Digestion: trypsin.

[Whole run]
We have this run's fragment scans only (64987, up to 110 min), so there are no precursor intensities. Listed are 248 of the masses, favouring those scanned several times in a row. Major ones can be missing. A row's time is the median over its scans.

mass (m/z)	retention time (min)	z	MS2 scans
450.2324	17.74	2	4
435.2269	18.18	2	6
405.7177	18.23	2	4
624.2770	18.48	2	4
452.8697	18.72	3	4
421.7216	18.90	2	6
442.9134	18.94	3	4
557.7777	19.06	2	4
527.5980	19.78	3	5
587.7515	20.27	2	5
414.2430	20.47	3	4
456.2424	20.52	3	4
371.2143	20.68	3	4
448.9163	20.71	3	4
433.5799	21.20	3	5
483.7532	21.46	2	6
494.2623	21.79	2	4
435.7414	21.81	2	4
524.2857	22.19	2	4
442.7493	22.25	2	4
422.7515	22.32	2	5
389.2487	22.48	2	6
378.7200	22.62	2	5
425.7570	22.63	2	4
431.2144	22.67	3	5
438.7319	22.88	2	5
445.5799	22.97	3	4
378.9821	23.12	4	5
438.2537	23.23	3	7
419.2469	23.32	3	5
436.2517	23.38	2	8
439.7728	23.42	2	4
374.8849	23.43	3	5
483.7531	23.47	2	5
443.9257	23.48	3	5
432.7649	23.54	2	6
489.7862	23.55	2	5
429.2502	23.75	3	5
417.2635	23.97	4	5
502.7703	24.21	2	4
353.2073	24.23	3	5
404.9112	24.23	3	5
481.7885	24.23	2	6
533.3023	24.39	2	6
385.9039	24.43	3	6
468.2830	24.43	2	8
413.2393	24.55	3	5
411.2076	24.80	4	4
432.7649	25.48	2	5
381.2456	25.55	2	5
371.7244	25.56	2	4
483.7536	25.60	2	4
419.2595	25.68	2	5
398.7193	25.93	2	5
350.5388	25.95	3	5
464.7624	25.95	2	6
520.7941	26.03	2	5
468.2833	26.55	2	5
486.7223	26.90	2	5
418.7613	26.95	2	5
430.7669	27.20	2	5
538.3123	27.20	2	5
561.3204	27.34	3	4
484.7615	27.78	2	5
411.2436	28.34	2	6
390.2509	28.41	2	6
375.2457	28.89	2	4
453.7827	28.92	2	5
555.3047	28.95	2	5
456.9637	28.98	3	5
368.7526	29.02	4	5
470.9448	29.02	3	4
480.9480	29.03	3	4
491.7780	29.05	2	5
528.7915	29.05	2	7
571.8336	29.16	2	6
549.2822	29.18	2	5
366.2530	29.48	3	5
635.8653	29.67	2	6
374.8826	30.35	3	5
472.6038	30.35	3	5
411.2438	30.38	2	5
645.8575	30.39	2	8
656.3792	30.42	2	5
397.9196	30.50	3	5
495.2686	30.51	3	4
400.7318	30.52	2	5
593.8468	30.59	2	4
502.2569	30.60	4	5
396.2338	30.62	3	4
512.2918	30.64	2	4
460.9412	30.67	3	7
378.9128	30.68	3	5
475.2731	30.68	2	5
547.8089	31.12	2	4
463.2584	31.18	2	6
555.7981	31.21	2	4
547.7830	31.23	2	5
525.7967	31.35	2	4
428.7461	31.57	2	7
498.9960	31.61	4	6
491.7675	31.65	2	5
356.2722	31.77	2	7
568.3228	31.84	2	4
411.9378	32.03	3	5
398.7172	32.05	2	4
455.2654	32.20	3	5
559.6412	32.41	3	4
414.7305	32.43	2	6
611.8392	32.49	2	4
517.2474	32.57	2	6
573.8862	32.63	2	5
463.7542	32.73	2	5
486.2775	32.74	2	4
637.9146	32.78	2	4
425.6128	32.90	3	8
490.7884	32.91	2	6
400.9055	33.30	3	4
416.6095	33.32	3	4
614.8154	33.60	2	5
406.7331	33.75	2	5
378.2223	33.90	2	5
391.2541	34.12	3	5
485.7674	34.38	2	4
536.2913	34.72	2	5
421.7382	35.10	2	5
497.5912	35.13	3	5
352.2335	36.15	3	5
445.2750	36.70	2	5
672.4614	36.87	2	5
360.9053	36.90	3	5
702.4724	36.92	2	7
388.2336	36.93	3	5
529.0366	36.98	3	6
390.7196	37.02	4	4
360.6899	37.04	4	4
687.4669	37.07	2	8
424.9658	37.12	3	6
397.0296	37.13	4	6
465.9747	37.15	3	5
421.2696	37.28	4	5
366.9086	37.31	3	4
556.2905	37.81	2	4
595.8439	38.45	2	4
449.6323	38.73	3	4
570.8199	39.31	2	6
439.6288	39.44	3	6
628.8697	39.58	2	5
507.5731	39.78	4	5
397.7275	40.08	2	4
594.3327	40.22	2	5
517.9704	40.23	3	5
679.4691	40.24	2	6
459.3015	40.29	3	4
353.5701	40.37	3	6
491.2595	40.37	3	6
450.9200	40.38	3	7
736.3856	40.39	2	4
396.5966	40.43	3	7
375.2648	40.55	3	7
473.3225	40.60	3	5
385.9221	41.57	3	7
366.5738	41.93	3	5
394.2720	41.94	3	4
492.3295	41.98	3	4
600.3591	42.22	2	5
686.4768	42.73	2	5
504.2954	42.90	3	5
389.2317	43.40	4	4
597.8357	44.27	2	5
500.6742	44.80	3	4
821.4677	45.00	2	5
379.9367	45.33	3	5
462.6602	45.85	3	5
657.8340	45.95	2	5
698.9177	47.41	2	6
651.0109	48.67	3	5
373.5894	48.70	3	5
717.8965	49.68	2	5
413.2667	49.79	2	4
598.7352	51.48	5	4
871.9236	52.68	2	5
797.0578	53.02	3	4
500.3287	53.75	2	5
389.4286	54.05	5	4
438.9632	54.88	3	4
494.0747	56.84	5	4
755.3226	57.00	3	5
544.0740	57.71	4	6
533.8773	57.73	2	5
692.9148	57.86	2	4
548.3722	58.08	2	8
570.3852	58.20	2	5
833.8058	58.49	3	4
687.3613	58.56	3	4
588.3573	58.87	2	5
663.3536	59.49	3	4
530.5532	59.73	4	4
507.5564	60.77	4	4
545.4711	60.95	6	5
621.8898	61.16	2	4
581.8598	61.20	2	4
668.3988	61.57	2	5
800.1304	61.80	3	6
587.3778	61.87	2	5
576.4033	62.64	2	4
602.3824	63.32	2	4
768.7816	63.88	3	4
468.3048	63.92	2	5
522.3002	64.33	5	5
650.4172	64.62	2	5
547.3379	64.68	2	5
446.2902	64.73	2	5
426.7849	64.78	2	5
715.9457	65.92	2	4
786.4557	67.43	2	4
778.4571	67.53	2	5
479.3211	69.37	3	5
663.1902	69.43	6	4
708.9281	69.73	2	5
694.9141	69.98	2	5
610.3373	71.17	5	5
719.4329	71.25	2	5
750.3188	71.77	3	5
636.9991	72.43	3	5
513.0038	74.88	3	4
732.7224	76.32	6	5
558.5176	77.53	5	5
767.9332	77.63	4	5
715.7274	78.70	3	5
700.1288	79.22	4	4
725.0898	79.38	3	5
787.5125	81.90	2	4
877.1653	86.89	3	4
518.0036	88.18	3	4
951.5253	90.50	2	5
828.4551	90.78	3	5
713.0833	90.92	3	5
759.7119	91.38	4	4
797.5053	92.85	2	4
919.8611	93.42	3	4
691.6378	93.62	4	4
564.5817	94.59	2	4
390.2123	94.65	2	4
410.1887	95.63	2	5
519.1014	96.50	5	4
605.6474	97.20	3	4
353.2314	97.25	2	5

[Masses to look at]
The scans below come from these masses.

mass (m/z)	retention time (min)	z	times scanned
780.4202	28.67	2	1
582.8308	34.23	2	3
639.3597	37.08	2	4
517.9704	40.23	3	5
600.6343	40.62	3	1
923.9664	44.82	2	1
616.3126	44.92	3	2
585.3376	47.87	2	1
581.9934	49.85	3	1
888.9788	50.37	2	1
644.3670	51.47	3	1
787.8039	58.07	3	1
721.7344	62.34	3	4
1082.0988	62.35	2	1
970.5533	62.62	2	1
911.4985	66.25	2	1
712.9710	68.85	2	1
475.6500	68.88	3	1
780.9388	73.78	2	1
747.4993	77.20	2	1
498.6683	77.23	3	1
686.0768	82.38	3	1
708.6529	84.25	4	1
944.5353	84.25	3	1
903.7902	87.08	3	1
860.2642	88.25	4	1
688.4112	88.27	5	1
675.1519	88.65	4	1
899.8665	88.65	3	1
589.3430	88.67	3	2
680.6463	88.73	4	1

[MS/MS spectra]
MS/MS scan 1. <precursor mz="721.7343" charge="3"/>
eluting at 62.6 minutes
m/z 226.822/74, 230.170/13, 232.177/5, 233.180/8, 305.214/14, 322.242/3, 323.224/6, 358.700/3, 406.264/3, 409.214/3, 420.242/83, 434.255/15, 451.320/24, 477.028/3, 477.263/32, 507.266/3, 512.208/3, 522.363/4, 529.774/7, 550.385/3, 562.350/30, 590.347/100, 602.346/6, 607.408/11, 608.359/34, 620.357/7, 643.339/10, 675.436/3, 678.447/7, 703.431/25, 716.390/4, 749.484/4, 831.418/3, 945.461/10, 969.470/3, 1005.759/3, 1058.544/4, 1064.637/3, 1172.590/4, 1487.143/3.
Best match: (tmtpro)-EPANDNINLEAAGVK(tmtpro) [confident, 99%]
Assignments: 305.21 cleaved tag, 406.26 a1, 434.26 b1, 451.32 y1, 550.39 y2, 602.35 b3, 607.41 y3, 678.45 y4, 716.39 b4, 749.48 y5, 831.42 b5, 945.46 b6, 1058.54 b7, 1172.59 b8

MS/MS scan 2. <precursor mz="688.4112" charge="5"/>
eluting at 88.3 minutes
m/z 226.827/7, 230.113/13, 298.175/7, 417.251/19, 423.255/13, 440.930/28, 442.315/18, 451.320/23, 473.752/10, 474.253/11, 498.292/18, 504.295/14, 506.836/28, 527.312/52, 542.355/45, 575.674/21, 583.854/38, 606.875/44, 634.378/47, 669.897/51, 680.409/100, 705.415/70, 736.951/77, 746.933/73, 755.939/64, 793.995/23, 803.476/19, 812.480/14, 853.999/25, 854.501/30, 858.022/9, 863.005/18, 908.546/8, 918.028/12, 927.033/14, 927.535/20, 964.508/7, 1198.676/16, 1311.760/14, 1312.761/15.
Best match: (tmtpro)-SK(tmtpro)NDITAATLTQIIFEAEK(tmtpro)K(tmtpro) [confident, 99%]
Assignments: 230.11 internal TQ, 442.32 y2^2, 451.32 y1, 506.84 y3^2, 527.31 b4^2, 542.36 y4^2, 583.85 b5^2, 606.88 y5^2, 634.38 b6^2, 669.90 b7^2, 680.41 y6^2, 705.42 b8^2, 736.95 y7^2, 746.93 b9-H2O^2, 755.94 b9^2, 803.48 b10-H2O^2, 812.48 b10^2, 854.00 b11-H2O^2, 854.50 b11-H2O^2 M+1, 863.01 b11^2, 918.03 b12-H2O^2, 927.03 b12^2, 927.54 b12^2 M+1

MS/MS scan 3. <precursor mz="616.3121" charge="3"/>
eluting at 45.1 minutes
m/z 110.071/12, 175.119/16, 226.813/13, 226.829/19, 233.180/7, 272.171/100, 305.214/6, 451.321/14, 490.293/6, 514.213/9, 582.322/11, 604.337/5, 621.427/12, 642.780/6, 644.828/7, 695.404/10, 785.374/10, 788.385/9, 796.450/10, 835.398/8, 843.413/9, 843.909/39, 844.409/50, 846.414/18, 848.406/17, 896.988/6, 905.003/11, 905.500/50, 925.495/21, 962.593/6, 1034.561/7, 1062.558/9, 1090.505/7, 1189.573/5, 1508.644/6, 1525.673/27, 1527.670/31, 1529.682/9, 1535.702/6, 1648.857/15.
Best match: (tmtpro)-NYLTEHPEATDPR [confident, 99%]
Assignments: 110.07 imm H, 175.12 y1, 272.17 y2, 305.21 cleaved tag, 514.21 internal PEATD, 582.32 b2, 644.83 b8^2, 695.40 b3, 785.37 y7, 788.39 b11^2, 796.45 b4, 925.50 b5, 1034.56 a6, 1062.56 b6

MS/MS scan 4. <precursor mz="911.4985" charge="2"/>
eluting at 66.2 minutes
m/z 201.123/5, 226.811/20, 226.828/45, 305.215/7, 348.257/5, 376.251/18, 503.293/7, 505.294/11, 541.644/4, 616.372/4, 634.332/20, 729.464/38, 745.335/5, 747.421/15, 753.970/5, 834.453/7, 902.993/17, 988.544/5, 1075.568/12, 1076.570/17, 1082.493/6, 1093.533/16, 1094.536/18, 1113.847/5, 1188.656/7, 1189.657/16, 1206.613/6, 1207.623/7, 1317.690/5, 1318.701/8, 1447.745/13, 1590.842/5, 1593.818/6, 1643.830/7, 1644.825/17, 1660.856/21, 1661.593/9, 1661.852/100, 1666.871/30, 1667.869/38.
Best match: (tmtpro)-AEEISSGDLITVAGR [confident, 99%]
Assignments: 305.22 cleaved tag, 348.26 a1, 376.25 b1, 503.29 y5, 505.29 b2, 616.37 y6, 634.33 b3, 729.46 y7, 747.42 b4, 834.45 b5, 902.99 prec-NH3^2, 988.54 y10, 1075.57 y11, 1093.53 b8, 1094.54 b8 M+1, 1188.66 y12, 1206.61 b9, 1207.62 b9 M+1, 1317.69 y13, 1590.84 b13

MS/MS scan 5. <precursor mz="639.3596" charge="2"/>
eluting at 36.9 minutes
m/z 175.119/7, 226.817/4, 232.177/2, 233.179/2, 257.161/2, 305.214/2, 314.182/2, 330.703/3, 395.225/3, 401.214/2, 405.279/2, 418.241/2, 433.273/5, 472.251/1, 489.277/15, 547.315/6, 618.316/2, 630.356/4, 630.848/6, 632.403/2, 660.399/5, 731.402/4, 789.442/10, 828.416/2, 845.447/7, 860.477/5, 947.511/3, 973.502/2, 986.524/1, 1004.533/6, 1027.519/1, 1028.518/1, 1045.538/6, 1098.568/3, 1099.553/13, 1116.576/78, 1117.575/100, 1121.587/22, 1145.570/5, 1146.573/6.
Best match: (tmtpro)-QNLEASGVR [confident, 99%]
Assignments: 175.12 y1, 257.16 y2-NH3, 305.21 cleaved tag, 314.18 y3-NH3, 401.21 y4-NH3, 405.28 a1, 418.24 y4, 433.27 b1, 472.25 y5-NH3, 489.28 y5, 547.32 b2, 618.32 y6, 630.36 prec-H2O^2, 630.85 prec-NH3^2, 632.40 a3, 660.40 b3, 731.40 y7, 789.44 b4, 828.42 y8-NH3, 845.45 y8, 860.48 b5, 947.51 b6, 986.52 b7-H2O, 1004.53 b7

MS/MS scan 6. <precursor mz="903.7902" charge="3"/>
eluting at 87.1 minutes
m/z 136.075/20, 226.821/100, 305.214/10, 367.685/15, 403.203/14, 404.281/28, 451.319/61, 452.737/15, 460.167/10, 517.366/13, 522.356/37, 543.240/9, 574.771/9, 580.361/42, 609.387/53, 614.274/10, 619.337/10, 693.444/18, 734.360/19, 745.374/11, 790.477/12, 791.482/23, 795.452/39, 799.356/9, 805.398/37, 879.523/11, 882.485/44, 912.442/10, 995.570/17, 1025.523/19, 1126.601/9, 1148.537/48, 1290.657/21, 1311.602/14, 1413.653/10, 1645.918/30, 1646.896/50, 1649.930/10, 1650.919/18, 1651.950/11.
Best match: (tmtpro)-EGQDAVEDYIYENWIK(tmtpro)E [confident, 99%]
Assignments: 136.08 imm Y, 305.21 cleaved tag, 580.36 y2, 619.34 b3, 693.44 y3, 734.36 b4, 805.40 b5, 879.52 y4, 1148.54 b8, 1311.60 b9

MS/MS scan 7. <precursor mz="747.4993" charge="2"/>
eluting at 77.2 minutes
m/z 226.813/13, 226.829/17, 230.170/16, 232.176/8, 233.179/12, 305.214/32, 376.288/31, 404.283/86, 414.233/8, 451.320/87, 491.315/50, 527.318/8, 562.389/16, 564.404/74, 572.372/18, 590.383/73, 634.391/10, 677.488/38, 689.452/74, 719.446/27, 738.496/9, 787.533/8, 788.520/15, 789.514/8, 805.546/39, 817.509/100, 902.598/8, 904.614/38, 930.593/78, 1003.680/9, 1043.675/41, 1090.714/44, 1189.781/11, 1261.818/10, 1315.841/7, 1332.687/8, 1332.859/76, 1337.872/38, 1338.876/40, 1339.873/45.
Best match: (tmtpro)-VSVVQIIK(tmtpro) [confident, 99%]
Assignments: 305.21 cleaved tag, 376.29 a1, 404.28 b1, 414.23 internal SVVQ, 451.32 y1, 491.32 b2, 562.39 a3, 564.40 y2, 572.37 b3-H2O, 590.38 b3, 677.49 y3, 689.45 b4, 738.50 prec-H2O^2, 787.53 y4-H2O, 788.52 y4-NH3, 789.51 a5, 805.55 y4, 817.51 b5, 902.60 a6, 904.61 y5, 930.59 b6, 1003.68 y6, 1043.68 b7, 1090.71 y7

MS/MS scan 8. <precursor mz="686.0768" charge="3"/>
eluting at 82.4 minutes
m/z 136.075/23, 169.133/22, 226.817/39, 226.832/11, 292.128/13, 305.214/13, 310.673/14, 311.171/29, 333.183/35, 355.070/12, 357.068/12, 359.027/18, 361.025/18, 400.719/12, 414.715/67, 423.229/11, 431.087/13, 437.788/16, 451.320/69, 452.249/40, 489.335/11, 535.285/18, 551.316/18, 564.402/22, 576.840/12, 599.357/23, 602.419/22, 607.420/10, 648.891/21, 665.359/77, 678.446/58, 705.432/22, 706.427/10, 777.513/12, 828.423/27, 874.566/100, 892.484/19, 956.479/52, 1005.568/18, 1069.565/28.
Best match: (tmtpro)-M(ox)VNYQLIPVNLK(tmtpro) [confident, 99%]
Assignments: 136.08 imm Y, 292.13 internal YQ, 305.21 cleaved tag, 311.17 internal PVN, 437.79 y5^2, 451.32 y1, 452.25 b1, 551.32 b2, 564.40 y2, 665.36 b3, 678.45 y3, 777.51 y4, 828.42 b4, 874.57 y5, 892.48 b5-CH4SO, 956.48 b5, 1005.57 b6-CH4SO, 1069.57 b6

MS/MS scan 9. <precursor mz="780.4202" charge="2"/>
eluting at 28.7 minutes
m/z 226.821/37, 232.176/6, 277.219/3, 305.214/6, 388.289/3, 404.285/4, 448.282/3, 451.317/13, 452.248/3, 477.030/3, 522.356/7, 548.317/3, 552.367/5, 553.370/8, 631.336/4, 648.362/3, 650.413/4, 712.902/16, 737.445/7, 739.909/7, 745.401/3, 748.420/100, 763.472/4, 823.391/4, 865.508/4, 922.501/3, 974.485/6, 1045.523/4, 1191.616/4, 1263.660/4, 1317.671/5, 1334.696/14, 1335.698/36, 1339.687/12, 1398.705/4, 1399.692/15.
Best match: (tmtpro)-M(ox)NEQSQAK(tmtpro) [probable, 90%]
Assignments: 305.21 cleaved tag, 451.32 y1, 452.25 b1, 522.36 y2, 631.34 b3-CH4SO, 650.41 y3, 737.45 y4, 748.42 prec-CH4SO^2, 823.39 b4, 865.51 y5, 974.49 b6-CH4SO, 1045.52 b7-CH4SO

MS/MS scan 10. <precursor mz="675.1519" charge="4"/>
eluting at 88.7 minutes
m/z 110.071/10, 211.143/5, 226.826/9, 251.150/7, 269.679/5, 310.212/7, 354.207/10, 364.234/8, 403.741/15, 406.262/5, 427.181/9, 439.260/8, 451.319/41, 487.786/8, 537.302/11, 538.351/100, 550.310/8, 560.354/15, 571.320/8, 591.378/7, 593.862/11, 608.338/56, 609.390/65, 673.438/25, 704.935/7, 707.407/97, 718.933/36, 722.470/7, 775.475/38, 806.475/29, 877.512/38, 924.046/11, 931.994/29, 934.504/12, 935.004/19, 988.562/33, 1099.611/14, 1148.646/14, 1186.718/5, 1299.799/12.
Best match: (tmtpro)-TMAVVAPLVLHLPAEEIASK(tmtpro) [confident, 99%]
Assignments: 110.07 imm H, 211.14 internal PL, 251.15 internal LH, 269.68 y2^2, 310.21 internal PLV, 364.23 internal LHL, 406.26 b1, 427.18 internal PAEE, 451.32 y1, 537.30 b2, 538.35 y2, 560.35 internal PLVLH, 591.38 y3-H2O, 608.34 b3, 609.39 y3, 673.44 internal PLVLHL, 707.41 b4, 718.93 b11^2, 722.47 y4, 775.48 b12^2, 806.48 b5, 877.51 b6, 924.05 b15^2, 988.56 b16^2, 1148.65 y8, 1186.72 b9, 1299.80 b10

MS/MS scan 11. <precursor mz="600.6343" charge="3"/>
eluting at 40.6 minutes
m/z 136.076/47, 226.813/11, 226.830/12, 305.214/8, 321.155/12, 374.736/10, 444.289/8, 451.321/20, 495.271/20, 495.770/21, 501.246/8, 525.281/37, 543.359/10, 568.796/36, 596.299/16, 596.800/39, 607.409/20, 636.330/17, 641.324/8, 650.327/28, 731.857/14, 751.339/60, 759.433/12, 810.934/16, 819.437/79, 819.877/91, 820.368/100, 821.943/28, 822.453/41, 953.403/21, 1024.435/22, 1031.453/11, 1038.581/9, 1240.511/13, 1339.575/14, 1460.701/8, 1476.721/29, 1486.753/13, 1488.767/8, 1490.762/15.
Best match: (tmtpro)-RVSQ(deam)ASDSYYYR [probable, 95%]
Assignments: 136.08 imm Y, 305.21 cleaved tag, 321.16 y2-NH3, 501.25 y3, 525.28 b7^2, 543.36 b2-NH3, 568.80 b8^2, 641.32 b9-H2O^2, 650.33 b9^2, 731.86 b10^2, 751.34 y5, 759.43 b4-NH3, 953.40 y7, 1024.44 y8, 1240.51 y10, 1339.58 y11

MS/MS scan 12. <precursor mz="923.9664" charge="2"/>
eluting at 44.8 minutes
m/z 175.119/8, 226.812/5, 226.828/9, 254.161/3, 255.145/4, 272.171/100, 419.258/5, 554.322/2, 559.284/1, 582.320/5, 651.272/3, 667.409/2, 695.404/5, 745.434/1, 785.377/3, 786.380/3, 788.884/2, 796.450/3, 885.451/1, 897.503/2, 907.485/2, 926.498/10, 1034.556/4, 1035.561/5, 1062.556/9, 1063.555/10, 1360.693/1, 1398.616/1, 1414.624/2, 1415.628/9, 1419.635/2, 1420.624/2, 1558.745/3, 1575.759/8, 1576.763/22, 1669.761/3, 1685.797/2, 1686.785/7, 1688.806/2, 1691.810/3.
The same neutral mass as scan 3, in a different charge state and at about the same time. Recurring here: scan 3's b2, b3, b4, b6, y1, y2 and y7.
Best match: (tmtpro)-NYLTEHPEATDPR [confident, 99%]
Assignments: 175.12 y1, 254.16 y2-H2O, 255.15 y2-NH3, 272.17 y2, 419.26 b1, 554.32 a2, 559.28 y5, 582.32 b2, 667.41 a3, 695.40 b3, 785.38 y7, 796.45 b4, 907.49 b5-H2O, 1034.56 a6, 1035.56 a6 M+1, 1062.56 b6, 1063.56 b6 M+1, 1558.75 b11-NH3, 1575.76 b11

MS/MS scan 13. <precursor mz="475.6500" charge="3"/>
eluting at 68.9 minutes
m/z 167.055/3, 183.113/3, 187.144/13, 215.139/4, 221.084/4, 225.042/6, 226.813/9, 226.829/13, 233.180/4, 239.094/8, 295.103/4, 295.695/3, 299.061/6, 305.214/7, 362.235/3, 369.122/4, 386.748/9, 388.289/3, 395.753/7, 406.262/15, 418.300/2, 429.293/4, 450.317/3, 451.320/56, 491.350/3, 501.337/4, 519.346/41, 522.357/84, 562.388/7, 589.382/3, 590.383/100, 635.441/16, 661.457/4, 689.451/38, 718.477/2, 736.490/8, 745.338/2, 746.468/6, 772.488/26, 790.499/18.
Best match: (tmtpro)-TLAVTLAK(tmtpro) [confident, 99%]
Assignments: 187.14 internal TL-CO, 215.14 internal TL, 305.21 cleaved tag, 406.26 b1, 451.32 y1, 491.35 a2, 501.34 b2-H2O, 519.35 b2, 522.36 y2, 562.39 a3, 590.38 b3, 635.44 y3, 661.46 a4, 689.45 b4, 718.48 y4-H2O, 736.49 y4, 772.49 b5-H2O, 790.50 b5

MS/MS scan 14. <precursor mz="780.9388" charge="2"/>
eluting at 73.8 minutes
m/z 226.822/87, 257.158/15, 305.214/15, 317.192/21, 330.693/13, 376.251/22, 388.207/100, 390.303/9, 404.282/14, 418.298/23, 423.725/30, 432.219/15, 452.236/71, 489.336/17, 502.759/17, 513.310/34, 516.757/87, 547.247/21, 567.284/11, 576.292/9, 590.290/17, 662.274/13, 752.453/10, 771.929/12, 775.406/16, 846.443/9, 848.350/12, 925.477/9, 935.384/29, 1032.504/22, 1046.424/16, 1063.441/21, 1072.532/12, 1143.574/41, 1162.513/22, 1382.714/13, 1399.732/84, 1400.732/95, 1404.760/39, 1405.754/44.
Best match: (tmtpro)-IAFTQAISSYR [probable, 90%]
Assignments: 305.21 cleaved tag, 390.30 a1, 418.30 b1, 489.34 b2, 771.93 prec-H2O^2, 925.48 y8, 1072.53 y9, 1143.57 y10
Apparently also in the isolation window: (tmtpro)-AHFDAGEFVQSWDDDAAR (3+, m/z 781.03): 317.19 y3, 432.22 y4, 513.31 b2, 547.25 y5, 662.27 y6, 775.41 b4, 846.44 b5, 848.35 y7, 935.38 y8, 1032.50 b7, 1063.44 y9, 1162.51 y10

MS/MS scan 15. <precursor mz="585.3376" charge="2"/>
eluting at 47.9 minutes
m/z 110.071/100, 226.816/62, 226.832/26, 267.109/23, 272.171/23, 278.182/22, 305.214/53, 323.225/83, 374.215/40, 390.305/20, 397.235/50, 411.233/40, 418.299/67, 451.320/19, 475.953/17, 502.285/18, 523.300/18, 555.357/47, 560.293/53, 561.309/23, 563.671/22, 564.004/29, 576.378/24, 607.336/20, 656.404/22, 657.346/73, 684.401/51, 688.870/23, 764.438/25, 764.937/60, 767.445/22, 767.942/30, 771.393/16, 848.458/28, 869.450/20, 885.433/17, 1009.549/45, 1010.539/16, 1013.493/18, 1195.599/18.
Best match: not identified

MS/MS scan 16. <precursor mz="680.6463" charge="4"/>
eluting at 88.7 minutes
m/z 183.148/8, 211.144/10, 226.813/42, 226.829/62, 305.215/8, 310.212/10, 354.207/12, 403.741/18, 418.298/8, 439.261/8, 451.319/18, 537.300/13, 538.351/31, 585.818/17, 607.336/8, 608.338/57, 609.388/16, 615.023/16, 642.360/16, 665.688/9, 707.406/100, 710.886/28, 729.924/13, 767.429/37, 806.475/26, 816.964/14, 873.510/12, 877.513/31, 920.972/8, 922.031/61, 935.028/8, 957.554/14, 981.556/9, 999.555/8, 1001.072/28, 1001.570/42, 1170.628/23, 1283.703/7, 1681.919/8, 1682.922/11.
Against scan 10, the neutral mass is about 21.98 Da heavier. Recurring here: that scan's b2, b3, b4, b5, b6, y1, y2 and y3. Moved by the same mass, divided by the ion's charge: that scan's b16^2 to 999.56, y8 to 1170.63.
Best match: (tmtpro)-TMAVVAPLVLHLPAEEIASK(tmtpro) and a sodium ion in place of a proton (+21.982 Da), position not fixed by the fragments [probable, 90%]
Assignments: 183.15 internal PL-CO, 211.14 internal PL, 305.22 cleaved tag, 310.21 internal PLV, 451.32 y1, 537.30 b2, 538.35 y2, 585.82 y8^2, 608.34 b3, 609.39 y3, 615.02 y14^3, 642.36 y9^2, 707.41 b4, 710.89 y10^2, 767.43 y11^2, 806.48 b5, 816.96 y12^2, 877.51 b6, 922.03 y14^2, 957.55 y15^2, 999.56 b16^2, 1170.63 y8, 1283.70 y9

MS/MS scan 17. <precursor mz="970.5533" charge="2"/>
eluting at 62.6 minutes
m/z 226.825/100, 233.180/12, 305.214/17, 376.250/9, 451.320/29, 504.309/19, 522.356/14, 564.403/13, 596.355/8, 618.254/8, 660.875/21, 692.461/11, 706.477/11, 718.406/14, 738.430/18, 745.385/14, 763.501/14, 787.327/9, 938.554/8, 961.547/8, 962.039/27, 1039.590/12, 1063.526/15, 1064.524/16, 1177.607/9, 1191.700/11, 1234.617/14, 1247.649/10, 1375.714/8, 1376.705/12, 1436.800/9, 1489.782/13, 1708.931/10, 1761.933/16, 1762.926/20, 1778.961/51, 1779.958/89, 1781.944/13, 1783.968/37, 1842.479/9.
Best match: (tmtpro)-AQVDETDIAQIK(tmtpro) via the M+1 peak [confident, 99%]
Assignments: 305.21 cleaved tag, 376.25 b1, 451.32 y1, 504.31 b2, 564.40 y2, 692.46 y3, 718.41 b4, 763.50 y4, 961.55 prec-NH3^2, 1063.53 b7, 1064.52 b7 M+1, 1247.65 b9, 1375.71 b10

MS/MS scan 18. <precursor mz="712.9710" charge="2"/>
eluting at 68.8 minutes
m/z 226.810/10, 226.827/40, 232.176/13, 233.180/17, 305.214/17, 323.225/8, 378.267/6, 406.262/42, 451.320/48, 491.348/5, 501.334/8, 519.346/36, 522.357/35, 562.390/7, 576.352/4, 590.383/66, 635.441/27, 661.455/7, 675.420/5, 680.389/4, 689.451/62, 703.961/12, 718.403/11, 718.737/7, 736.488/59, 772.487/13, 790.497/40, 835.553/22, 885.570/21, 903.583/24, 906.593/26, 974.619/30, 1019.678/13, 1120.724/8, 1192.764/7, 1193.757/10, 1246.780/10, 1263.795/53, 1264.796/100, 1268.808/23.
Same neutral mass as scan 13, in a different charge state and at about the same time. The peaks in common include that scan's b2, b3, b4, b5, y1, y2, y3 and y4.
Best match: (tmtpro)-TLAVTLAK(tmtpro) [confident, 99%]
Assignments: 305.21 cleaved tag, 378.27 a1, 406.26 b1, 451.32 y1, 491.35 a2, 501.33 b2-H2O, 519.35 b2, 522.36 y2, 562.39 a3, 590.38 b3, 635.44 y3, 661.46 a4, 689.45 b4, 703.96 prec-H2O^2, 736.49 y4, 772.49 b5-H2O, 790.50 b5, 835.55 y5, 885.57 b6-H2O, 903.58 b6, 906.59 y6, 974.62 b7, 1019.68 y7

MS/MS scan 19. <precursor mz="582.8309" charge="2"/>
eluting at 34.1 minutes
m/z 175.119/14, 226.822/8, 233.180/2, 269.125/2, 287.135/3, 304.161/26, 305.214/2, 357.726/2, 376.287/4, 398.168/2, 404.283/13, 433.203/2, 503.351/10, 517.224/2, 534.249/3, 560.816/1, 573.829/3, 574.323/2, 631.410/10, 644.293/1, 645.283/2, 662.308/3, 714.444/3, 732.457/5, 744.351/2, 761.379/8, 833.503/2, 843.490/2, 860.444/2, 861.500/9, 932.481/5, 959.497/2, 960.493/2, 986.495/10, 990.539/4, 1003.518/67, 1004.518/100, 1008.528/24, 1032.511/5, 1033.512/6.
Best match: (tmtpro)-VVQTEER [confident, 99%]
Assignments: 175.12 y1, 287.14 y2-NH3, 304.16 y2, 305.21 cleaved tag, 376.29 a1, 404.28 b1, 433.20 y3, 503.35 b2, 517.22 y4-NH3, 534.25 y4, 573.83 prec-H2O^2, 574.32 prec-NH3^2, 631.41 b3, 644.29 y5-H2O, 645.28 y5-NH3, 662.31 y5, 714.44 b4-H2O, 732.46 b4, 744.35 y6-NH3, 761.38 y6, 833.50 a5, 843.49 b5-H2O, 861.50 b5, 990.54 b6

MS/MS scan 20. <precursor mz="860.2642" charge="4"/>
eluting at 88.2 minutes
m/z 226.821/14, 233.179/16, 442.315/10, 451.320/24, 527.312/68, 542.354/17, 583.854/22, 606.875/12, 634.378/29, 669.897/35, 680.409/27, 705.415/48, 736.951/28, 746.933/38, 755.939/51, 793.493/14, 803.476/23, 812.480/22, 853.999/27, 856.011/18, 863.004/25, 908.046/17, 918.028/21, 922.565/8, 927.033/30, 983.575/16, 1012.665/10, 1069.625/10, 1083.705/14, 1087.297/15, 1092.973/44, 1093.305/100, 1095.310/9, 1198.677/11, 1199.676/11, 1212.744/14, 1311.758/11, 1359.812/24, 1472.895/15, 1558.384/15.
Same neutral mass as scan 2, at another charge and at about the same time. The peaks in common include that scan's b11^2, b12^2, y1, y2^2, y4^2, y5^2, y6^2 and y7^2.
Best match: (tmtpro)-SK(tmtpro)NDITAATLTQIIFEAEK(tmtpro)K(tmtpro) [confident, 99%]
Assignments: 442.32 y2^2, 451.32 y1, 527.31 b4^2, 542.35 y4^2, 583.85 b5^2, 606.88 y5^2, 634.38 b6^2, 669.90 b7^2, 680.41 y6^2, 705.42 b8^2, 736.95 y7^2, 746.93 b9-H2O^2, 755.94 b9^2, 793.49 y8^2, 803.48 b10-H2O^2, 812.48 b10^2, 854.00 b11-H2O^2, 856.01 prec-NH3^4, 863.00 b11^2, 908.05 y10^2, 918.03 b12-H2O^2, 927.03 b12^2, 983.58 b13^2, 1012.67 y3, 1083.71 y4, 1212.74 y5, 1359.81 y6, 1472.90 y7

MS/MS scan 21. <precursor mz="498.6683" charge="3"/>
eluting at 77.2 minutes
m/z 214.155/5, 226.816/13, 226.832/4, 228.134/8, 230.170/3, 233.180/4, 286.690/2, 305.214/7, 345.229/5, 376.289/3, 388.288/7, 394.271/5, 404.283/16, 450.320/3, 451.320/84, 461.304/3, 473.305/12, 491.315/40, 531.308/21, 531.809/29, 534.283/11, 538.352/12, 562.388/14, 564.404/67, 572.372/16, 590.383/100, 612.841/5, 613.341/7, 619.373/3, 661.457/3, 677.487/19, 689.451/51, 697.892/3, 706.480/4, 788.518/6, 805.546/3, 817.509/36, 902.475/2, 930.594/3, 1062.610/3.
The same neutral mass as scan 7, in a different charge state and at about the same time. The peaks in common include that scan's b3, b4, b5, b6, y1, y2, y3 and y4.
Best match: (tmtpro)-VSVVQIIK(tmtpro) [confident, 99%]
Assignments: 228.13 internal VQ, 305.21 cleaved tag, 376.29 a1, 404.28 b1, 451.32 y1, 473.31 b2-H2O, 491.32 b2, 562.39 a3, 564.40 y2, 572.37 b3-H2O, 590.38 b3, 661.46 a4, 677.49 y3, 689.45 b4, 788.52 y4-NH3, 805.55 y4, 817.51 b5, 930.59 b6

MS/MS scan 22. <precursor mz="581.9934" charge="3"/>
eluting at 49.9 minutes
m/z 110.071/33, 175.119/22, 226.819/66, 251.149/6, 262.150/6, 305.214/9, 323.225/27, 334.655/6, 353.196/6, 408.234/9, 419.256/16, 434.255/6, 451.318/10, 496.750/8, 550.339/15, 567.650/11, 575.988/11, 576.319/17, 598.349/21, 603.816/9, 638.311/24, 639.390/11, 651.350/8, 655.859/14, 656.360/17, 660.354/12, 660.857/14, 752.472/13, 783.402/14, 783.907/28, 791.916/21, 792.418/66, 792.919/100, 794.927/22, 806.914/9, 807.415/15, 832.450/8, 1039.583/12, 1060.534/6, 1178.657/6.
Best match: (tmtpro)-EDRGTEITLHLR [confident, 99%]
Assignments: 110.07 imm H, 175.12 y1, 305.21 cleaved tag, 353.20 b3^2, 408.23 y3-NH3, 434.26 b1, 496.75 b6^2, 575.99 prec-H2O^3, 576.32 prec-NH3^3, 598.35 y10^2, 603.82 b8^2, 639.39 y5, 651.35 b9-H2O^2, 655.86 y11^2, 656.36 y11^2 M+1, 660.35 b9^2, 660.86 b9^2 M+1, 752.47 y6, 1039.58 y9, 1178.66 y10-NH3

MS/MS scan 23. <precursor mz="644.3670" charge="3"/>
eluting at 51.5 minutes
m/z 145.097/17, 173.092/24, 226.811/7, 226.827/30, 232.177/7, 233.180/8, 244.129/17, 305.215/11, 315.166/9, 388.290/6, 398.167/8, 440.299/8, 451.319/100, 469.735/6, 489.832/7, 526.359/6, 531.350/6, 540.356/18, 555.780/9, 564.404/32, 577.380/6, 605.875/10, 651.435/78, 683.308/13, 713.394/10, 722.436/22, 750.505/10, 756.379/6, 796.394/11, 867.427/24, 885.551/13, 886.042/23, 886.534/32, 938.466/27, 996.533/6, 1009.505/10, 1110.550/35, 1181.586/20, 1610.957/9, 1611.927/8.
Best match: TAAAIREPGGADAVSLK(tmtpro) [confident, 99%]
Assignments: 145.10 a2, 173.09 b2, 244.13 b3, 305.22 cleaved tag, 315.17 b4, 398.17 internal PGGAD, 451.32 y1, 555.78 b12^2, 564.40 y2, 651.44 y3, 713.39 b7, 750.51 y4, 1110.55 b12, 1181.59 b13

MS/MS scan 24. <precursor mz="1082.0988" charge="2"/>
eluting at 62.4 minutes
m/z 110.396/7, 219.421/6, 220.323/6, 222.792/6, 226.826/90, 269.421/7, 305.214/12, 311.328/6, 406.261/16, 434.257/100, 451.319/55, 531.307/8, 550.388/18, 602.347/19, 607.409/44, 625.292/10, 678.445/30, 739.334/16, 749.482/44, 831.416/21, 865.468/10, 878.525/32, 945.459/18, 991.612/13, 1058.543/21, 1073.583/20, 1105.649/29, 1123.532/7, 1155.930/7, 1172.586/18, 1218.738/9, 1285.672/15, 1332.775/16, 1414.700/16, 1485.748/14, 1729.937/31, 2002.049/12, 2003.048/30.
The same neutral mass as scan 1, in a different charge state and at about the same time. Recurring here: scan 1's b6, b7, b8, y1, y2, y3, y4 and y5.
Best match: (tmtpro)-EPANDNINLEAAGVK(tmtpro) [confident, 99%]
Assignments: 305.21 cleaved tag, 406.26 a1, 434.26 b1, 451.32 y1, 531.31 b2, 550.39 y2, 602.35 b3, 607.41 y3, 625.29 internal PANDNI, 678.45 y4, 749.48 y5, 831.42 b5, 865.47 y14^2, 878.53 y6, 945.46 b6, 991.61 y7, 1058.54 b7, 1073.58 prec-NH3^2, 1105.65 y8, 1172.59 b8, 1218.74 y9, 1285.67 b9, 1332.78 y10, 1414.70 b10, 1485.75 b11, 1729.94 y14

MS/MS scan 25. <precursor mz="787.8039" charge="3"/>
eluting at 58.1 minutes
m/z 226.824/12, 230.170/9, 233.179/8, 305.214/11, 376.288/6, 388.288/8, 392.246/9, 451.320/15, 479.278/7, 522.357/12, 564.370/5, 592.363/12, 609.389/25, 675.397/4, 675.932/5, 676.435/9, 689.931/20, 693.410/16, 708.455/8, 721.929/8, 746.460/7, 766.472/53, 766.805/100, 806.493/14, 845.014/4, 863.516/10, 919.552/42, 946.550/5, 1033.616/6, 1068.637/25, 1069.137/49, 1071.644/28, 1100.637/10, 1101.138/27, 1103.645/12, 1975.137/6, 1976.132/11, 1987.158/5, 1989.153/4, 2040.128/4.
Best match: (tmtpro)-SSLTIGM(ox)K(tmtpro)PNVSAK(tmtpro) [confident, 99%]
Assignments: 305.21 cleaved tag, 392.25 b1, 451.32 y1, 479.28 b2, 522.36 y2, 564.37 a3, 592.36 b3, 609.39 y3, 675.40 b4-H2O, 676.44 y7^2, 693.41 b4, 708.46 y4, 721.93 b8^2, 766.47 prec-CH4SO^3, 766.81 prec-CH4SO^3 M+1, 806.49 b5, 863.52 b6, 919.55 y6, 946.55 b7-CH4SO

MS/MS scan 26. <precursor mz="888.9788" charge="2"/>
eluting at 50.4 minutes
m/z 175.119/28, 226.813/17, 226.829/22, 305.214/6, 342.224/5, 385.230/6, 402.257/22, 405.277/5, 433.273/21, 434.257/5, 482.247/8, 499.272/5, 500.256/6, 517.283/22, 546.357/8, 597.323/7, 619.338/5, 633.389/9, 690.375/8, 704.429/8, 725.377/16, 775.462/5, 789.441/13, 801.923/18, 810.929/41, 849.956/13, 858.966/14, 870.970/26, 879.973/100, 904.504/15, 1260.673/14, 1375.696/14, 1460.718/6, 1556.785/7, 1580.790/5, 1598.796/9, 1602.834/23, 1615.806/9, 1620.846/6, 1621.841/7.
Best match: (tmtpro)-QLSAAEAGLDDARR [confident, 99%]
Assignments: 175.12 y1, 305.21 cleaved tag, 385.23 y3-NH3, 402.26 y3, 405.28 a1, 433.27 b1, 499.27 y4-H2O, 500.26 y4-NH3, 517.28 y4, 546.36 b2, 633.39 b3, 704.43 b4, 775.46 b5, 801.92 b13^2, 879.97 prec-H2O^2, 904.50 b6, 1260.67 b10, 1375.70 b11, 1602.83 b13

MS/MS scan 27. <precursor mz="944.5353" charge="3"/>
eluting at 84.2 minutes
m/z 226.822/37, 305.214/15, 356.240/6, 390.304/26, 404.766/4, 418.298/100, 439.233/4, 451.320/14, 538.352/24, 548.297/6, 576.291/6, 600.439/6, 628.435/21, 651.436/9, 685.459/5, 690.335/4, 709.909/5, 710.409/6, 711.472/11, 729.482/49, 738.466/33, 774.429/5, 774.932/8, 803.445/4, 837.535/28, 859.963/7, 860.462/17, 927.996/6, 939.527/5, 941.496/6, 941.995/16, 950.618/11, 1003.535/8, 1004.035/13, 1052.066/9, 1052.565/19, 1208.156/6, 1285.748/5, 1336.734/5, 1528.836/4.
Best match: (tmtpro)-LPITPPPFHNEGNYIVSLSK(tmtpro) [confident, 99%]
Assignments: 305.21 cleaved tag, 390.30 a1, 418.30 b1, 439.23 internal PPPF, 451.32 y1, 538.35 y2, 576.29 internal PPPFH, 600.44 a3, 628.44 b3, 651.44 y3, 690.34 internal PPPFHN, 709.91 b10^2, 710.41 b10^2 M+1, 711.47 b4-H2O, 729.48 b4, 738.47 y4, 774.43 b11^2, 774.93 b11^2 M+1, 837.54 y5, 859.96 b13^2, 941.50 b14^2, 950.62 y6, 1003.54 y15^2, 1004.04 y15^2 M+1, 1052.07 y16^2, 1052.57 y16^2 M+1

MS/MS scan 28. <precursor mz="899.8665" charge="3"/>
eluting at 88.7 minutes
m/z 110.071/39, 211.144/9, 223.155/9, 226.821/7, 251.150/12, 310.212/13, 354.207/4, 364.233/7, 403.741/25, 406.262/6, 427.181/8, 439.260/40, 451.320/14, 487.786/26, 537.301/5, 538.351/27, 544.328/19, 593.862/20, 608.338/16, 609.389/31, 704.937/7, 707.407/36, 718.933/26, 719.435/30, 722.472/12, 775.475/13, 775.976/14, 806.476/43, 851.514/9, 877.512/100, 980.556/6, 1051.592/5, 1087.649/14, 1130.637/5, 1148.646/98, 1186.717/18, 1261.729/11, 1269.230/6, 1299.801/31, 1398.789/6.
Same neutral mass as scan 10, at another charge and at about the same time. The peaks in common include scan 10's b10, b11^2, b12^2, y1, y2, y3, y4 and y8.
Best match: (tmtpro)-TMAVVAPLVLHLPAEEIASK(tmtpro) [confident, 99%]
Assignments: 110.07 imm H, 211.14 internal PL, 223.16 internal LH-CO, 251.15 internal LH, 310.21 internal PLV, 364.23 internal LHL, 406.26 b1, 427.18 internal PAEE, 451.32 y1, 537.30 b2, 538.35 y2, 608.34 b3, 609.39 y3, 707.41 b4, 718.93 b11^2, 719.44 b11^2 M+1, 722.47 y4, 775.48 b12^2, 775.98 b12^2 M+1, 806.48 b5, 851.51 y5, 877.51 b6, 980.56 y6, 1051.59 y7, 1087.65 b8, 1130.64 y8-H2O, 1148.65 y8, 1186.72 b9, 1261.73 y9, 1299.80 b10, 1398.79 y10

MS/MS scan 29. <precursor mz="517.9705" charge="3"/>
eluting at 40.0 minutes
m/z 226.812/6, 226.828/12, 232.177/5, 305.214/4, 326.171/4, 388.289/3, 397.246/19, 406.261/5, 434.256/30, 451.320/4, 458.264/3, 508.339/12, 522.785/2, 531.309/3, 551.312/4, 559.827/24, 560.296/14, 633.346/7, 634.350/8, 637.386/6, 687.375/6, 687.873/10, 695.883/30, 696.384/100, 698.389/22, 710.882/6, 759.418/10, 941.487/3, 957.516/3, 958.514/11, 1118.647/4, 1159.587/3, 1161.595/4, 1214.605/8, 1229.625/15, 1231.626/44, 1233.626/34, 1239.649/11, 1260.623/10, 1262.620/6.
Best match: (tmtpro)-EPLDREGK(tmtpro) [confident, 99%]
Assignments: 305.21 cleaved tag, 326.17 internal PLD, 397.25 y4^2, 406.26 a1, 434.26 b1, 451.32 y1, 458.26 b5^2, 508.34 y2, 522.79 b6^2, 531.31 b2, 551.31 y7-NH3^2, 559.83 y7^2, 637.39 y3, 759.42 b4, 1118.65 y7

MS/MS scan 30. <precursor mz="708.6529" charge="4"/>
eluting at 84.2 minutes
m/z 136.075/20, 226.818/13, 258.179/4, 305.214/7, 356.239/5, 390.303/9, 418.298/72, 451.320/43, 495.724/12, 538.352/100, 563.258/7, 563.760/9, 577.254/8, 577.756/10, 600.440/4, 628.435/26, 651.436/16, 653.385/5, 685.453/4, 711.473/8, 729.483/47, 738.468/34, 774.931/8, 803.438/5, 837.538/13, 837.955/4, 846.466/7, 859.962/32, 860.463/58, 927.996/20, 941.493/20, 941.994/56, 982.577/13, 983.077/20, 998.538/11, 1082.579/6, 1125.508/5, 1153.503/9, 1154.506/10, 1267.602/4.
Same neutral mass as scan 27, in a different charge state and at about the same time. The peaks in common include that scan's b4, b13^2, b14^2, y1, y2, y3, y4 and y5.
Best match: (tmtpro)-LPITPPPFHNEGNYIVSLSK(tmtpro) [confident, 99%]
Assignments: 136.08 imm Y, 305.21 cleaved tag, 390.30 a1, 418.30 b1, 451.32 y1, 538.35 y2, 600.44 a3, 628.44 b3, 651.44 y3, 711.47 b4-H2O, 729.48 b4, 738.47 y4, 837.54 y5, 859.96 b13^2, 860.46 b13^2 M+1, 941.49 b14^2, 1082.58 b17-NH3^2

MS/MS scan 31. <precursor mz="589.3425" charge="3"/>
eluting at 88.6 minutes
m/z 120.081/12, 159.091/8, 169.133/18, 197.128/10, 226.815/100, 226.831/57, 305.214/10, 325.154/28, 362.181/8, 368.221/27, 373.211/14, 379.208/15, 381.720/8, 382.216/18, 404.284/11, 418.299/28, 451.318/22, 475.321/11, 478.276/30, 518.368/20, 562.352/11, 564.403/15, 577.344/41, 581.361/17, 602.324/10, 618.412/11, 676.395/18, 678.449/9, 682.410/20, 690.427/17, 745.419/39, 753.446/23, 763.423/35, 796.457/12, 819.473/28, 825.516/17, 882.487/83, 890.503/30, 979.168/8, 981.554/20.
Best match: (tmtpro)-LGSNSLAELVVFGR [confident, 99%]
Assignments: 120.08 imm F, 305.21 cleaved tag, 362.18 y3-NH3, 379.21 y3, 418.30 b1, 475.32 b2, 478.28 y4, 562.35 b3, 577.34 y5, 676.40 b4, 690.43 y6, 745.42 b5-H2O, 763.42 b5, 819.47 y7, 890.50 y8

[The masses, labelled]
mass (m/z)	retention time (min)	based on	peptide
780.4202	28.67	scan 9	(tmtpro)-M(ox)NEQSQAK(tmtpro)
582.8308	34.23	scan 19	(tmtpro)-VVQTEER
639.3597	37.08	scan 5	(tmtpro)-QNLEASGVR
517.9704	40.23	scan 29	(tmtpro)-EPLDREGK(tmtpro)
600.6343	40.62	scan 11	(tmtpro)-RVSQ(deam)ASDSYYYR
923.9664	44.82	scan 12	(tmtpro)-NYLTEHPEATDPR
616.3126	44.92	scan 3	(tmtpro)-NYLTEHPEATDPR
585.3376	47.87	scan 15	not assigned
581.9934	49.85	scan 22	(tmtpro)-EDRGTEITLHLR
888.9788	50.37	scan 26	(tmtpro)-QLSAAEAGLDDARR
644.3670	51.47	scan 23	TAAAIREPGGADAVSLK(tmtpro)
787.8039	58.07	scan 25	(tmtpro)-SSLTIGM(ox)K(tmtpro)PNVSAK(tmtpro)
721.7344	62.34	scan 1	(tmtpro)-EPANDNINLEAAGVK(tmtpro)
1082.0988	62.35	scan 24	(tmtpro)-EPANDNINLEAAGVK(tmtpro)
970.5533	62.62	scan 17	(tmtpro)-AQVDETDIAQIK(tmtpro) via the M+1 peak
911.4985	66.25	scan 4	(tmtpro)-AEEISSGDLITVAGR
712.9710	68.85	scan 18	(tmtpro)-TLAVTLAK(tmtpro)
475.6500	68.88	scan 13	(tmtpro)-TLAVTLAK(tmtpro)
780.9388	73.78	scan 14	(tmtpro)-IAFTQAISSYR
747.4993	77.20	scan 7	(tmtpro)-VSVVQIIK(tmtpro)
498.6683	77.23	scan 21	(tmtpro)-VSVVQIIK(tmtpro)
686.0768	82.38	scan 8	(tmtpro)-M(ox)VNYQLIPVNLK(tmtpro)
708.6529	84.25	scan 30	(tmtpro)-LPITPPPFHNEGNYIVSLSK(tmtpro)
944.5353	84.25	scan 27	(tmtpro)-LPITPPPFHNEGNYIVSLSK(tmtpro)
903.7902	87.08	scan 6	(tmtpro)-EGQDAVEDYIYENWIK(tmtpro)E
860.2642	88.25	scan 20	(tmtpro)-SK(tmtpro)NDITAATLTQIIFEAEK(tmtpro)K(tmtpro)
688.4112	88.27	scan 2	(tmtpro)-SK(tmtpro)NDITAATLTQIIFEAEK(tmtpro)K(tmtpro)
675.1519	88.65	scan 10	(tmtpro)-TMAVVAPLVLHLPAEEIASK(tmtpro)
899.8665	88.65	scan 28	(tmtpro)-TMAVVAPLVLHLPAEEIASK(tmtpro)
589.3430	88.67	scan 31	(tmtpro)-LGSNSLAELVVFGR
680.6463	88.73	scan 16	(tmtpro)-TMAVVAPLVLHLPAEEIASK(tmtpro), carrying a sodium ion in place of a proton (+21.982 Da) at an undetermined site